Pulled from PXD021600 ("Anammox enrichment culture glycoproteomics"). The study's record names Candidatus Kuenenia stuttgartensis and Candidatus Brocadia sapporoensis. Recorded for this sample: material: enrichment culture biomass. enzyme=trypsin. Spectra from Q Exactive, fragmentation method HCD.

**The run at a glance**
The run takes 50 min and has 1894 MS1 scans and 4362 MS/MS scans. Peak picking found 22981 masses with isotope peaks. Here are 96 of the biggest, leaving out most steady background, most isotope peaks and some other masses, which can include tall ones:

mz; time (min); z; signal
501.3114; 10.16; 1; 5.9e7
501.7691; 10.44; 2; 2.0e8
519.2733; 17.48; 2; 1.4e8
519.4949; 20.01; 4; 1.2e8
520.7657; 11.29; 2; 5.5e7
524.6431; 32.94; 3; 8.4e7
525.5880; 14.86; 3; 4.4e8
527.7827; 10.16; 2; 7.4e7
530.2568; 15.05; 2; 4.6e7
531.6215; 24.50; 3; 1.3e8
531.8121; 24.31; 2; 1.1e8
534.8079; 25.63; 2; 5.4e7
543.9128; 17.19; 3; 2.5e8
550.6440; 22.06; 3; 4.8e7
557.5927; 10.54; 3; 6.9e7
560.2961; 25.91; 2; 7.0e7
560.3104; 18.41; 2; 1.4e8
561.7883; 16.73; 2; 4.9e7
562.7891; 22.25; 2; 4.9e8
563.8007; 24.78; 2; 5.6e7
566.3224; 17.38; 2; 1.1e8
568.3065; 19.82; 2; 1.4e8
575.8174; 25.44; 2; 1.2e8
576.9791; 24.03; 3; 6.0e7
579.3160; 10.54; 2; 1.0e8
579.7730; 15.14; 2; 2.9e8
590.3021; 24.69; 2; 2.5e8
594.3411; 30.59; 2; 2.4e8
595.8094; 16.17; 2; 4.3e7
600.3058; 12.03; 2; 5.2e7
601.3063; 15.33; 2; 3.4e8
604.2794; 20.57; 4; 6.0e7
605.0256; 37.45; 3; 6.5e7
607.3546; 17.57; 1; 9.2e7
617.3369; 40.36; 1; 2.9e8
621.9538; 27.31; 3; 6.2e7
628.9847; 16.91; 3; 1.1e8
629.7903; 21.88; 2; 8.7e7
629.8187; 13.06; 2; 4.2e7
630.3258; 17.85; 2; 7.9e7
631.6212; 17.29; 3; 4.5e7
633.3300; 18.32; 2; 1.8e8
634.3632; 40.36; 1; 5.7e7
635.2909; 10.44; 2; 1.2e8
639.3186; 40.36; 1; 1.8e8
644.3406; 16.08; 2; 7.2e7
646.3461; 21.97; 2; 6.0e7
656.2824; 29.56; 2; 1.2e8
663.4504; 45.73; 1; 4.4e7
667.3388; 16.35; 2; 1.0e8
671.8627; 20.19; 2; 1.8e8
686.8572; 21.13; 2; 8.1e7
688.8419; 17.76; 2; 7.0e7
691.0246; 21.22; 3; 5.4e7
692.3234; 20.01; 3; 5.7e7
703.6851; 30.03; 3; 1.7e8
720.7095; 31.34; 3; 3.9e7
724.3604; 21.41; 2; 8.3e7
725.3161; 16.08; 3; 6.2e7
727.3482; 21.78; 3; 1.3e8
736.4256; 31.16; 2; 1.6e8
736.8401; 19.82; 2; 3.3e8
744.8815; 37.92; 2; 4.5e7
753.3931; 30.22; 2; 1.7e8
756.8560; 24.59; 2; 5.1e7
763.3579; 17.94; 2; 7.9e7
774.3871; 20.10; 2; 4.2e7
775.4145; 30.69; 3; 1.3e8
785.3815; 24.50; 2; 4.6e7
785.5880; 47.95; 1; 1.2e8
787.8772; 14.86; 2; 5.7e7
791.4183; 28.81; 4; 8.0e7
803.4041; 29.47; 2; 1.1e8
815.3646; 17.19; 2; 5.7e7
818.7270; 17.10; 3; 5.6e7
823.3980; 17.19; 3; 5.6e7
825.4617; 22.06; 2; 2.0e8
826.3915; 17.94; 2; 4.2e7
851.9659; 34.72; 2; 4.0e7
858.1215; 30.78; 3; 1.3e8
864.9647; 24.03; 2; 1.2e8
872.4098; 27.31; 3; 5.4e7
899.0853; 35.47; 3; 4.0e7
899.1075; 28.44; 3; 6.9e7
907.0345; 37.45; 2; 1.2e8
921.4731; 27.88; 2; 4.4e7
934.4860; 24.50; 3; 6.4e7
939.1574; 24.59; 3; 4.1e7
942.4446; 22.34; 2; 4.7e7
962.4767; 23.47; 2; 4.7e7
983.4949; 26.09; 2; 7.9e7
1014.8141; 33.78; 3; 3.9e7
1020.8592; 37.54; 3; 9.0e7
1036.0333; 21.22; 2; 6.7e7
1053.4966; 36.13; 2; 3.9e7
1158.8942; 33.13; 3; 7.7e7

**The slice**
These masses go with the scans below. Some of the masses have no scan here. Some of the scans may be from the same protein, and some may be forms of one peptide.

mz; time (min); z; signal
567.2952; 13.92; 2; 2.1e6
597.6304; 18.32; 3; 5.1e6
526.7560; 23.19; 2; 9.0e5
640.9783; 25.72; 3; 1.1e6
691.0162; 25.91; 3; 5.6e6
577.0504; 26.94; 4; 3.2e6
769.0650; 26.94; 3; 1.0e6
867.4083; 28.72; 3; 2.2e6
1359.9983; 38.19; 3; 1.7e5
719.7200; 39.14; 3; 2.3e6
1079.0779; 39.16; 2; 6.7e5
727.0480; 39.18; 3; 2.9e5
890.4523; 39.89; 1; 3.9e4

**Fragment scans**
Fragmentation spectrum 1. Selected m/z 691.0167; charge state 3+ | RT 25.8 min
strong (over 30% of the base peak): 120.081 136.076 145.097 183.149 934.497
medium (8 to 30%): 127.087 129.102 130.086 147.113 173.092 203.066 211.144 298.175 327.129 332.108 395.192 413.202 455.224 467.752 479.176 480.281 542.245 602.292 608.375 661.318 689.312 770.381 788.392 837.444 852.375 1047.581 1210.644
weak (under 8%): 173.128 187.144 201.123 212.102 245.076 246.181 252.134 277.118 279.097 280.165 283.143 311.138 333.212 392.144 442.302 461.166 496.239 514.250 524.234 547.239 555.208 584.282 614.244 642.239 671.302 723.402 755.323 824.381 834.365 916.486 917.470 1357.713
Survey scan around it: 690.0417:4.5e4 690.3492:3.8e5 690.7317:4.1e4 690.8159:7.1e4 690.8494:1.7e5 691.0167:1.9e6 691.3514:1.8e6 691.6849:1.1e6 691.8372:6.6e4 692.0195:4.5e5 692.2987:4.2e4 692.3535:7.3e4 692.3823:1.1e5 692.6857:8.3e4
Top hit: ATPLSDEFYLPNDKFSVK
Match confidence: 99%
Alternative assignments: n/a
From: Hypothetical cytochrome protein (KSMBR1_0333, Q1Q4U6, Kuenenia stuttgartiensis)
Peaks accounted for: imm F 120.081; y1-H2O 129.102; y1-NH3 130.086; imm Y 136.076; a2 145.097; y1 147.113; b2 173.092; LS-CO internal 173.128; PL-CO internal 183.149; LS internal 201.123; SD internal 203.066; PL internal 211.144; PN internal 212.102; DE internal 245.076; y2 246.181; b3-H2O 252.134; EF internal 277.118; PLS-H2O internal 280.165; FY-CO internal 283.143; PLS internal 298.175; FY internal 311.138; PND internal 327.129; SDE internal 332.108; y3 333.212; DEF internal 392.144; PLSD internal 413.202; PNDK internal 455.224; y8^2+ 467.752; SDEF internal 479.176; y4 480.281; PLSDE internal 542.245; DEFY internal 555.208; PNDKF internal 602.292; y5 608.375; PLSDEF internal 689.312; y6 723.402; y7 837.444; y8-H2O 916.486; y8-NH3 917.470; y8 934.497; y9 1047.581; y10 1210.644; y11 1357.713

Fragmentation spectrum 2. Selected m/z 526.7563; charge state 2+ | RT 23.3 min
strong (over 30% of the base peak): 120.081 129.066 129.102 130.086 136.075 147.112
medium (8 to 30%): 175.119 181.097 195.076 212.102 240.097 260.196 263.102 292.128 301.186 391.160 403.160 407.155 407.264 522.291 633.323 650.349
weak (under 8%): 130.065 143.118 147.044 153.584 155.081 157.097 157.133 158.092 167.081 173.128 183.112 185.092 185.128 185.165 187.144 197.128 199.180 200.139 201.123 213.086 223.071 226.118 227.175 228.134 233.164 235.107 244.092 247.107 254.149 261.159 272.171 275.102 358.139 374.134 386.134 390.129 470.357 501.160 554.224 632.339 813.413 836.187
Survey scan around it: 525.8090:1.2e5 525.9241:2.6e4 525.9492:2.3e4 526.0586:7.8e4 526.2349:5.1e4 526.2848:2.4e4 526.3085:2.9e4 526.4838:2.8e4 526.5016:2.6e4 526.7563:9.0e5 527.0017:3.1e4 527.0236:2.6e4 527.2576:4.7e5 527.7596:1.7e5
Top hit: (pyro)-QQYQDFIK
Match confidence: 99%
Alternative assignments: n/a
From: Hypothetical cytochrome protein (KSMBR1_0333, Q1Q4U6, Kuenenia stuttgartiensis)
Peaks accounted for: imm F 120.081; y1-H2O 129.102; y1-NH3 130.086; imm Y 136.075; y1 147.112; a2 212.102; b2-NH3 223.071; FI-CO internal 233.164; DF-CO internal 235.107; b2 240.097; QD internal 244.092; y2 260.196; FI internal 261.159; DF internal 263.102; QY internal 292.128; b3-NH3 386.134; QDF internal 391.160; b3 403.160; YQD internal 407.155; y3 407.264; y4 522.291; YQDF internal 554.224; y5-H2O 632.339; y5-NH3 633.323; y5 650.349; y6 813.413

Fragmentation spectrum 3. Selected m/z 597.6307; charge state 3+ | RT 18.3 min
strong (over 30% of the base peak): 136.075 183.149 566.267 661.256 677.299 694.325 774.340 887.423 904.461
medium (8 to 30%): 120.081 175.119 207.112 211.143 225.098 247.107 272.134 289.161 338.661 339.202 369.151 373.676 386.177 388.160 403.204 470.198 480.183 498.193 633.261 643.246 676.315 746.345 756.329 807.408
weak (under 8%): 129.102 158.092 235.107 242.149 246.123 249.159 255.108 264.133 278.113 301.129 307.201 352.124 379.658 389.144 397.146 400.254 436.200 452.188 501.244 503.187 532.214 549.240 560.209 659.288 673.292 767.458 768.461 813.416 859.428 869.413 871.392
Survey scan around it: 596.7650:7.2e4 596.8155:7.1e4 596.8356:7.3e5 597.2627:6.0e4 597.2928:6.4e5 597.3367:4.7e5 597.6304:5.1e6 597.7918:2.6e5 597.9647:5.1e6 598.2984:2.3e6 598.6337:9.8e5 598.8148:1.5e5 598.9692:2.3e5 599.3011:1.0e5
Top hit: TGDSHYILPIQYNNR
Match confidence: 99%
Alternative assignments: n/a
From: Hypothetical cytochrome protein (KSMBR1_0333, Q1Q4U6, Kuenenia stuttgartiensis)
Peaks accounted for: imm Y 136.075; y1-NH3 158.092; y1 175.119; LP-CO internal 183.149; LP internal 211.143; SH internal 225.098; IQ internal 242.149; y2-NH3 272.134; YN internal 278.113; y2 289.161; HY internal 301.129; PIQ internal 339.202; y3-NH3 386.177; SHY internal 388.160; GDSH internal 397.146; y3 403.204; a5 470.198; b5-H2O 480.183; b5 498.193; SHYI internal 501.244; DSHY internal 503.187; y4-NH3 549.240; y4 566.267; a6 633.261; b6-H2O 643.246; b6 661.256; y5-NH3 677.299; y5 694.325; a7 746.345; b7-H2O 756.329; b7 774.340; y6 807.408; a8 859.428; b8-H2O 869.413; b8 887.423; y7 904.461

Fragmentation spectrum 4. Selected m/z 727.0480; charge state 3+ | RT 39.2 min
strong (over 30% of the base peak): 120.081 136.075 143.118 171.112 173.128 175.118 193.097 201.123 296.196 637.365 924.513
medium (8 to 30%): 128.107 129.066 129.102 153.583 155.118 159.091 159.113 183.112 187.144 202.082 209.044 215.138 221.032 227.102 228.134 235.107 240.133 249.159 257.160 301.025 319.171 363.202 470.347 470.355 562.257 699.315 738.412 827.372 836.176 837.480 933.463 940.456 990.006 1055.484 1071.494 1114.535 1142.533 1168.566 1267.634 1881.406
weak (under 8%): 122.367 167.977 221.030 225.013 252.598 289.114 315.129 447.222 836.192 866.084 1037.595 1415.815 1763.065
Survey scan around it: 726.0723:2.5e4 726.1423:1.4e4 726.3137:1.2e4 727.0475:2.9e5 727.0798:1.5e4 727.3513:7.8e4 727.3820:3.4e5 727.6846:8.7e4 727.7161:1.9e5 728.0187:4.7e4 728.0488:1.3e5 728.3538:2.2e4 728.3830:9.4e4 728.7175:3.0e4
Top hit: VTLYDLTNEAISVTYTVVR with a sodium ion in place of a proton (+21.982 Da) (unlocalised)
Match confidence: 90%
Alternative assignments: n/a
From: Hypothetical cytochrome protein (KSMBR1_0333, Q1Q4U6, Kuenenia stuttgartiensis)
Peaks accounted for: imm Y 136.075; a2 173.128; y1 175.118; b2-H2O 183.112; TL-CO internal 187.144; b2 201.123; TL internal 215.138; y2-NH3 257.160; b3-H2O 296.196; NEA internal 315.129; y5 637.365; y6 738.412; y7 837.480; y8 924.513; y16^2+ 933.463; y17^2+ 990.006; y9 1037.595; b9 1071.494; a10 1114.535; b10 1142.533

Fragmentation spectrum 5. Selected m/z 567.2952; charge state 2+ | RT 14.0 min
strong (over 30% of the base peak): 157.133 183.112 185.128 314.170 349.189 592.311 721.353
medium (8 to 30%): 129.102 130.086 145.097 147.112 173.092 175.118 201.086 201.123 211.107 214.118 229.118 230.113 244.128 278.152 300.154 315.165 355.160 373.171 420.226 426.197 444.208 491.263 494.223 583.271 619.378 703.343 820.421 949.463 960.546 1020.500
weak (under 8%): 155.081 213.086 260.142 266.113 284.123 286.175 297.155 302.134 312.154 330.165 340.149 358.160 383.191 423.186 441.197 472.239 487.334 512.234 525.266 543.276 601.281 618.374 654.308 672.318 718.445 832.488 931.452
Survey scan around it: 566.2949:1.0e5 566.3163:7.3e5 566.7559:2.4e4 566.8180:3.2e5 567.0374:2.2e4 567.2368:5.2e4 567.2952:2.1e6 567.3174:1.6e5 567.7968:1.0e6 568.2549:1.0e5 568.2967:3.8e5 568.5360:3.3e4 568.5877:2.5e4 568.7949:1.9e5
Top hit: LAEVETAAAMK
Match confidence: 99%
Alternative assignments: n/a
From: ATP synthase subunit b (atpF, A0A2C9CAF7, Kuenenia stuttgartiensis)
Peaks accounted for: y1-H2O 129.102; y1-NH3 130.086; TA-CO internal 145.097; y1 147.112; TA-H2O internal 155.081; a2 157.133; TA internal 173.092; b2 185.128; AE internal 201.086; EV-CO internal 201.123; EV-H2O internal 211.107; AAA internal 214.118; EV internal 229.118; TAA internal 244.128; y2-H2O 260.142; y2 278.152; ETA-H2O internal 284.123; a3 286.175; AEV internal 300.154; ETA internal 302.134; VET-H2O internal 312.154; b3 314.170; TAAA internal 315.165; VET internal 330.165; EVE-H2O internal 340.149; y3 349.189; EVE internal 358.160; ETAA internal 373.171; y4 420.226; y5 491.263; y6 592.311; y7-H2O 703.343; y7 721.353; y8 820.421; y9-H2O 931.452; y9 949.463; y10 1020.500

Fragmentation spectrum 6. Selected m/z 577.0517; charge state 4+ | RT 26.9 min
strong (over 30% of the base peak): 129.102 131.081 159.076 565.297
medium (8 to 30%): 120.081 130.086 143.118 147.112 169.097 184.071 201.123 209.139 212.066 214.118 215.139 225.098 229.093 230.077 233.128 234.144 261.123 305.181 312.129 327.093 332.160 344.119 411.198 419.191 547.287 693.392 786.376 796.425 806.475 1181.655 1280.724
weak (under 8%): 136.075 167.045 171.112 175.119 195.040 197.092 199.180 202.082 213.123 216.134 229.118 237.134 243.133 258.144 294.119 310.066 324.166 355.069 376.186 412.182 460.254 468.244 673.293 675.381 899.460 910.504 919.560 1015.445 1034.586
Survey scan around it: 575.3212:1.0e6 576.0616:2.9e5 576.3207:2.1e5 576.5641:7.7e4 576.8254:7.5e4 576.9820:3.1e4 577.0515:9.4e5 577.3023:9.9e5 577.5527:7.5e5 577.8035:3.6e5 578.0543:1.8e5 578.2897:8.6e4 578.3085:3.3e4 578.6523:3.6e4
Top hit: SAVNNDISSHVFDIIKPYASK
Match confidence: 99%
Alternative assignments: n/a
From: Hypothetical cytochrome protein (KSMBR1_0333, Q1Q4U6, Kuenenia stuttgartiensis)
Peaks accounted for: imm F 120.081; y1-H2O 129.102; y1-NH3 130.086; a2 131.081; imm Y 136.075; AV-CO internal 143.118; y1 147.112; b2 159.076; AV internal 171.112; IS internal 201.123; ND-CO internal 202.082; HV-CO internal 209.139; VN internal 214.118; y2-H2O 216.134; SH internal 225.098; NN internal 229.093; DI internal 229.118; ND internal 230.077; PY-CO internal 233.128; y2 234.144; HV internal 237.134; b3 258.144; PY internal 261.123; SSH-H2O internal 294.119; y3 305.181; SSH internal 312.129; SHV internal 324.166; PYA internal 332.160; NND internal 344.119; FDI internal 376.186; SSHV internal 411.198; PYAS internal 419.191; KPYA internal 460.254; y4 468.244; y5-H2O 547.287; y5 565.297; y6-H2O 675.381; y6 693.392; y14^2+ 796.425; y7 806.475; y8 919.560; y9 1034.586; y10 1181.655; y11 1280.724

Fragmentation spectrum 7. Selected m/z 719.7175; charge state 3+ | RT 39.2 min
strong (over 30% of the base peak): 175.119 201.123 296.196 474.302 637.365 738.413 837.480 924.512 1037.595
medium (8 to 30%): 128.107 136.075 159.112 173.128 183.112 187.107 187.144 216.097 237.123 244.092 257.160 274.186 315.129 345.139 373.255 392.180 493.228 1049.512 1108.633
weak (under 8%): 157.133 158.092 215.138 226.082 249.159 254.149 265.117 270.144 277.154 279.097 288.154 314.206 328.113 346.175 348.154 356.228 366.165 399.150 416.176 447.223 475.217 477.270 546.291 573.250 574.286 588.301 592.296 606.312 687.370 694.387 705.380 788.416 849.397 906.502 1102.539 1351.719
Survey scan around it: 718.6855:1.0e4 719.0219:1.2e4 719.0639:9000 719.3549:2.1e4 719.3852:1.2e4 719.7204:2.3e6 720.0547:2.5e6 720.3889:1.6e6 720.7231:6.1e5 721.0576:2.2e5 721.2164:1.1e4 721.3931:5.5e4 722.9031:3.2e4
Compared with scan 4, this peptide measures about 21.99 Da lighter. Shared peaks include that scan's b2, y1, y5, y6, y7, y8 and y9. Moved by the same mass: scan 4's b9 to 1049.512.
Top hit: VTLYDLTNEAISVTYTVVR
Match confidence: 99%
Alternative assignments: n/a
From: Hypothetical cytochrome protein (KSMBR1_0333, Q1Q4U6, Kuenenia stuttgartiensis)
Peaks accounted for: imm Y 136.075; y1-NH3 158.092; SV-CO internal 159.112; a2 173.128; y1 175.119; b2-H2O 183.112; SV internal 187.107; TL-CO internal 187.144; b2 201.123; TL internal 215.138; TN internal 216.097; NE-H2O internal 226.082; TY-CO internal 237.123; NE internal 244.092; LY-CO internal 249.159; y2-NH3 257.160; TY internal 265.117; SVT-H2O internal 270.144; y2 274.186; LY internal 277.154; YD internal 279.097; SVT internal 288.154; b3-H2O 296.196; b3 314.206; NEA internal 315.129; TNE internal 345.139; TYT-H2O internal 348.154; y3-NH3 356.228; TYT internal 366.165; y3 373.255; LYD internal 392.180; TNEA internal 416.176; y4 474.302; b4 477.270; TLYD internal 493.228; b5-H2O 574.286; b5 592.296; y5 637.365; b6-H2O 687.370; b6 705.380; y6 738.413; b7-H2O 788.416; y7 837.480; y8-H2O 906.502; y8 924.512; y9 1037.595; b9 1049.512; b10-H2O 1102.539; y10 1108.633; y12 1351.719

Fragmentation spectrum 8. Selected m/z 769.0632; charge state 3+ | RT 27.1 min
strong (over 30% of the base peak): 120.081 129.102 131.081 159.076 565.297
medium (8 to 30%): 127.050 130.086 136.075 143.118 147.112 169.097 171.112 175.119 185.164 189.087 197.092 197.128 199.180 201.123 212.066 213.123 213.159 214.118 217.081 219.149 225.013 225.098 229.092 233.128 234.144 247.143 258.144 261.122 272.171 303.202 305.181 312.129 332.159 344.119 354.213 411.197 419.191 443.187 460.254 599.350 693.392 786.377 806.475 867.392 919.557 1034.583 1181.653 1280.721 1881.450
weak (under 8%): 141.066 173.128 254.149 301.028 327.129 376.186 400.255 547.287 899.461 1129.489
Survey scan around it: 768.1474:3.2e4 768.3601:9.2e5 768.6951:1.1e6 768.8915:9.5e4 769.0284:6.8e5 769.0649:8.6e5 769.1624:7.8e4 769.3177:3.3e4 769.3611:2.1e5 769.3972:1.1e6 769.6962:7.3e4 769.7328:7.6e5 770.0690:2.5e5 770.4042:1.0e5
Same neutral mass as scan 6, in a different charge state and at about the same time. The peaks in common include scan 6's y3, y5, y6, y7, y8, y9, y10 and y11.
Top hit: SAVNNDISSHVFDIIKPYASK
Match confidence: 99%
Alternative assignments: n/a
From: Hypothetical cytochrome protein (KSMBR1_0333, Q1Q4U6, Kuenenia stuttgartiensis)
Peaks accounted for: imm F 120.081; y1-H2O 129.102; y1-NH3 130.086; a2 131.081; imm Y 136.075; b2-H2O 141.066; AV-CO internal 143.118; y1 147.112; b2 159.076; AV internal 171.112; IS-CO internal 173.128; IS internal 201.123; VN internal 214.118; VF-CO internal 219.149; SH internal 225.098; NN internal 229.092; PY-CO internal 233.128; y2 234.144; VF internal 247.143; b3 258.144; PY internal 261.122; y3 305.181; SSH internal 312.129; PYA internal 332.159; NND internal 344.119; FDI internal 376.186; SSHV internal 411.197; PYAS internal 419.191; VNND internal 443.187; KPYA internal 460.254; y5-H2O 547.287; y5 565.297; y6 693.392; y7 806.475; y8 919.557; y9 1034.583; y10 1181.653; y11 1280.721

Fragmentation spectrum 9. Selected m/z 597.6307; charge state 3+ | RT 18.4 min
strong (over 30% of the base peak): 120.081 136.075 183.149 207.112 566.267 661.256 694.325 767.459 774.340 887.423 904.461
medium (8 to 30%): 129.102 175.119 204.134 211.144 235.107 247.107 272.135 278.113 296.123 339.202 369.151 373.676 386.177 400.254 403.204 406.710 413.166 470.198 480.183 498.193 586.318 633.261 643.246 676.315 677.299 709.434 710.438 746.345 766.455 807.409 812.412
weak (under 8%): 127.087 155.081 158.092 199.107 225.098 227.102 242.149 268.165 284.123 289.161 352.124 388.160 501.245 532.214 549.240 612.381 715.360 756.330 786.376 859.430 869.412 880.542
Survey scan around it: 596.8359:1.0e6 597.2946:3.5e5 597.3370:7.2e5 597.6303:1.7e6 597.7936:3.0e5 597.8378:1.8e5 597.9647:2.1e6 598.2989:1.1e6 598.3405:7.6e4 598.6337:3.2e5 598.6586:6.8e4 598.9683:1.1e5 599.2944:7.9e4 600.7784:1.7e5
The same precursor as scan 3 and at about the same time. The peaks in common include that scan's b8, y1, y2, y3, y4, y5, y6 and y7.
Top hit: TGDSHYILPIQYNNR
Match confidence: 99%
Alternative assignments: n/a
From: Hypothetical cytochrome protein (KSMBR1_0333, Q1Q4U6, Kuenenia stuttgartiensis)
Peaks accounted for: imm Y 136.075; y1-NH3 158.092; y1 175.119; LP-CO internal 183.149; LP internal 211.144; SH internal 225.098; IQ internal 242.149; y2-NH3 272.135; YN internal 278.113; y2 289.161; PIQ internal 339.202; y3-NH3 386.177; SHY internal 388.160; y3 403.204; a5 470.198; b5-H2O 480.183; b5 498.193; SHYI internal 501.245; y4-NH3 549.240; y4 566.267; a6 633.261; b6-H2O 643.246; b6 661.256; y5-NH3 677.299; y5 694.325; a7 746.345; b7-H2O 756.330; b7 774.340; y6 807.409; a8 859.430; b8-H2O 869.412; b8 887.423; y7 904.461

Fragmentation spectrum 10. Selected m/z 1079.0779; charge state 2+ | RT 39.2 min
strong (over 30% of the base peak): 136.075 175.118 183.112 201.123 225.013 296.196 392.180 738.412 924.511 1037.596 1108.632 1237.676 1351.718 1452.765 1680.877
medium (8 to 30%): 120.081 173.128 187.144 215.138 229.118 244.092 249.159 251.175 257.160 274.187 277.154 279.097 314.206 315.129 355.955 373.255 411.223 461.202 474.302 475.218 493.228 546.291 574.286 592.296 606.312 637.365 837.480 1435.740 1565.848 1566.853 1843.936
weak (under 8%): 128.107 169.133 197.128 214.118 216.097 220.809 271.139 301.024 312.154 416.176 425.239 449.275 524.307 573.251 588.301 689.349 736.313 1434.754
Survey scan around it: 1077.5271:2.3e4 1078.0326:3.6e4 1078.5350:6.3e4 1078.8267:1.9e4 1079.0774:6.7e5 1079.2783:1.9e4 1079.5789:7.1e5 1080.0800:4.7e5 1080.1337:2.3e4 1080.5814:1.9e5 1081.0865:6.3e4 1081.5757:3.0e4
Same neutral mass as scan 7, at another charge and at about the same time. Shared peaks include that scan's y4, y5, y6, y7, y8, y9, y10 and y12.
Top hit: VTLYDLTNEAISVTYTVVR
Match confidence: 99%
Alternative assignments: n/a
From: Hypothetical cytochrome protein (KSMBR1_0333, Q1Q4U6, Kuenenia stuttgartiensis)
Peaks accounted for: imm Y 136.075; a2 173.128; y1 175.118; b2-H2O 183.112; TL-CO internal 187.144; TL-H2O internal 197.128; b2 201.123; TL internal 215.138; TN internal 216.097; DL internal 229.118; NE internal 244.092; LY-CO internal 249.159; y2-NH3 257.160; y2 274.187; LY internal 277.154; YD internal 279.097; b3-H2O 296.196; b3 314.206; NEA internal 315.129; y3 373.255; LYD internal 392.180; TNEA internal 416.176; y4 474.302; TLYD internal 493.228; b5-H2O 574.286; b5 592.296; y5 637.365; y6 738.412; y7 837.480; y8 924.511; y9 1037.596; y10 1108.632; y11 1237.676; y12 1351.718; y13-H2O 1434.754; y13-NH3 1435.740; y13 1452.765; y14 1565.848; y14 M+1 1566.853; y15 1680.877; y16 1843.936

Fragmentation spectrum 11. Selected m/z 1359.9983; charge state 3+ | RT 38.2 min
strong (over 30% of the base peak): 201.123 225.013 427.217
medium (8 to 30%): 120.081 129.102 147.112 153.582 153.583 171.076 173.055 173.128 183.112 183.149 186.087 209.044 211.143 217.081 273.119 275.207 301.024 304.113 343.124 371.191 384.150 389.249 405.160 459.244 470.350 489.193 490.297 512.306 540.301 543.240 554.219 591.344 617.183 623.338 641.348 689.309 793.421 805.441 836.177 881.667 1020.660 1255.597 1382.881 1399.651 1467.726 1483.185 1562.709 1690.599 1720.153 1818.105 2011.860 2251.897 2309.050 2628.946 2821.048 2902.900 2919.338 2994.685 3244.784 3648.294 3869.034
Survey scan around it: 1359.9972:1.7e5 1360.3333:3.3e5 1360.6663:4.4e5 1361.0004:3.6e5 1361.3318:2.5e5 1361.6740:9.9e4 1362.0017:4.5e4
Top hit: VTSTDGQPLTDITISIQTLTEETAYGSAFEDMATTNKK
Match confidence: 90%
Alternative assignments: n/a
From: Hypothetical cytochrome protein (KSMBR1_0333, Q1Q4U6, Kuenenia stuttgartiensis)
Peaks accounted for: imm F 120.081; y1-H2O 129.102; y1 147.112; a2 173.128; b2-H2O 183.112; b2 201.123; y2 275.207; STD internal 304.113; b4-H2O 371.191; y3 389.249; TSTD internal 405.160; PLTD internal 427.217; y4 490.297; PLTDI internal 540.301; b6-H2O 543.240; y5 591.344; PLTDIT internal 641.348; b7 689.309; y7 793.421; y11 1255.597; y13 1399.651; y14 1562.709

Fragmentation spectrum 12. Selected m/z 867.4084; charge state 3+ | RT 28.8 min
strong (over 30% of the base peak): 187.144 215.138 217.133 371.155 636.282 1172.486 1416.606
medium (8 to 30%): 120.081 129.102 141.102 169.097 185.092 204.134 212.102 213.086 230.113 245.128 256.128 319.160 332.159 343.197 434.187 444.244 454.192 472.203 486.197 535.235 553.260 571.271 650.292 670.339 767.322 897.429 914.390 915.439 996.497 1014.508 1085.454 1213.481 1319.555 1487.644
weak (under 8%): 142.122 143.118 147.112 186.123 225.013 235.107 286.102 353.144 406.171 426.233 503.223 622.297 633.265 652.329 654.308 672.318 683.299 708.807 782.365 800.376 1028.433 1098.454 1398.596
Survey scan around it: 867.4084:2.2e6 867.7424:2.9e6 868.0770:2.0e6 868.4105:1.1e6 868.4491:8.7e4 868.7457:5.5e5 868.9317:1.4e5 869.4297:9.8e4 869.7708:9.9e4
Top hit: TIQTPASDTVVAPFSGNFMTTDDGK
Match confidence: 99%
Alternative assignments: n/a
From: Hypothetical cytochrome protein (KSMBR1_0333, Q1Q4U6, Kuenenia stuttgartiensis)
Peaks accounted for: imm F 120.081; y1-H2O 129.102; PA-CO internal 141.102; y1 147.112; PA internal 169.097; y2-H2O 186.123; a2 187.144; y2 204.134; QT-H2O internal 212.102; b2 215.138; PF-CO internal 217.133; QT internal 230.113; FS internal 235.107; PF internal 245.128; PAS internal 256.128; y3 319.160; PFS internal 332.159; b3 343.197; PASD internal 371.155; FSGN internal 406.171; b4-H2O 426.233; y4 434.187; b4 444.244; PASDT internal 472.203; PFSGN internal 503.223; y5 535.235; PASDTV internal 571.271; y6 636.282; PFSGNF internal 650.292; y13^2+ 708.807; y7 767.322; b9-H2O 897.429; y8 914.390; b9 915.439; b10-H2O 996.497; b10 1014.508; y9 1028.433; y10 1085.454; y11 1172.486; y12 1319.555; y13-H2O 1398.596; y13 1416.606; y14 1487.644

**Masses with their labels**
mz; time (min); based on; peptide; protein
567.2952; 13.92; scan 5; LAEVETAAAMK; atpF
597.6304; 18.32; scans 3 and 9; TGDSHYILPIQYNNR; Hypothetical cytochrome protein (Q1Q4U6)
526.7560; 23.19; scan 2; (pyro)-QQYQDFIK; Hypothetical cytochrome protein (Q1Q4U6)
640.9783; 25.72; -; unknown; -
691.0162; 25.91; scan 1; ATPLSDEFYLPNDKFSVK; Hypothetical cytochrome protein (Q1Q4U6)
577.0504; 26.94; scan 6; SAVNNDISSHVFDIIKPYASK; Hypothetical cytochrome protein (Q1Q4U6)
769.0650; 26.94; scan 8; SAVNNDISSHVFDIIKPYASK; Hypothetical cytochrome protein (Q1Q4U6)
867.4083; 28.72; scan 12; TIQTPASDTVVAPFSGNFMTTDDGK; Hypothetical cytochrome protein (Q1Q4U6)
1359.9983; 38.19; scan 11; VTSTDGQPLTDITISIQTLTEETAYGSAFEDMATTNKK; Hypothetical cytochrome protein (Q1Q4U6)
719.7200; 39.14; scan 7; VTLYDLTNEAISVTYTVVR; Hypothetical cytochrome protein (Q1Q4U6)
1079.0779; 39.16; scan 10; VTLYDLTNEAISVTYTVVR; Hypothetical cytochrome protein (Q1Q4U6)
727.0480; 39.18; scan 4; VTLYDLTNEAISVTYTVVR, carrying a sodium ion in place of a proton (+21.982 Da) at an undetermined site; Hypothetical cytochrome protein (Q1Q4U6)
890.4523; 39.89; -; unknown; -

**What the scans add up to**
- Scans 1, 2, 3, 4, 6, 7, 8, 9, 10, 11 and 12: 7 peptides of Hypothetical cytochrome protein (KSMBR1_0333, Q1Q4U6, Kuenenia stuttgartiensis). These scans cover residues 64-101, 118-135, 182-206, 220-238, 255-269, 460-467 and 552-572 of its 617 residues.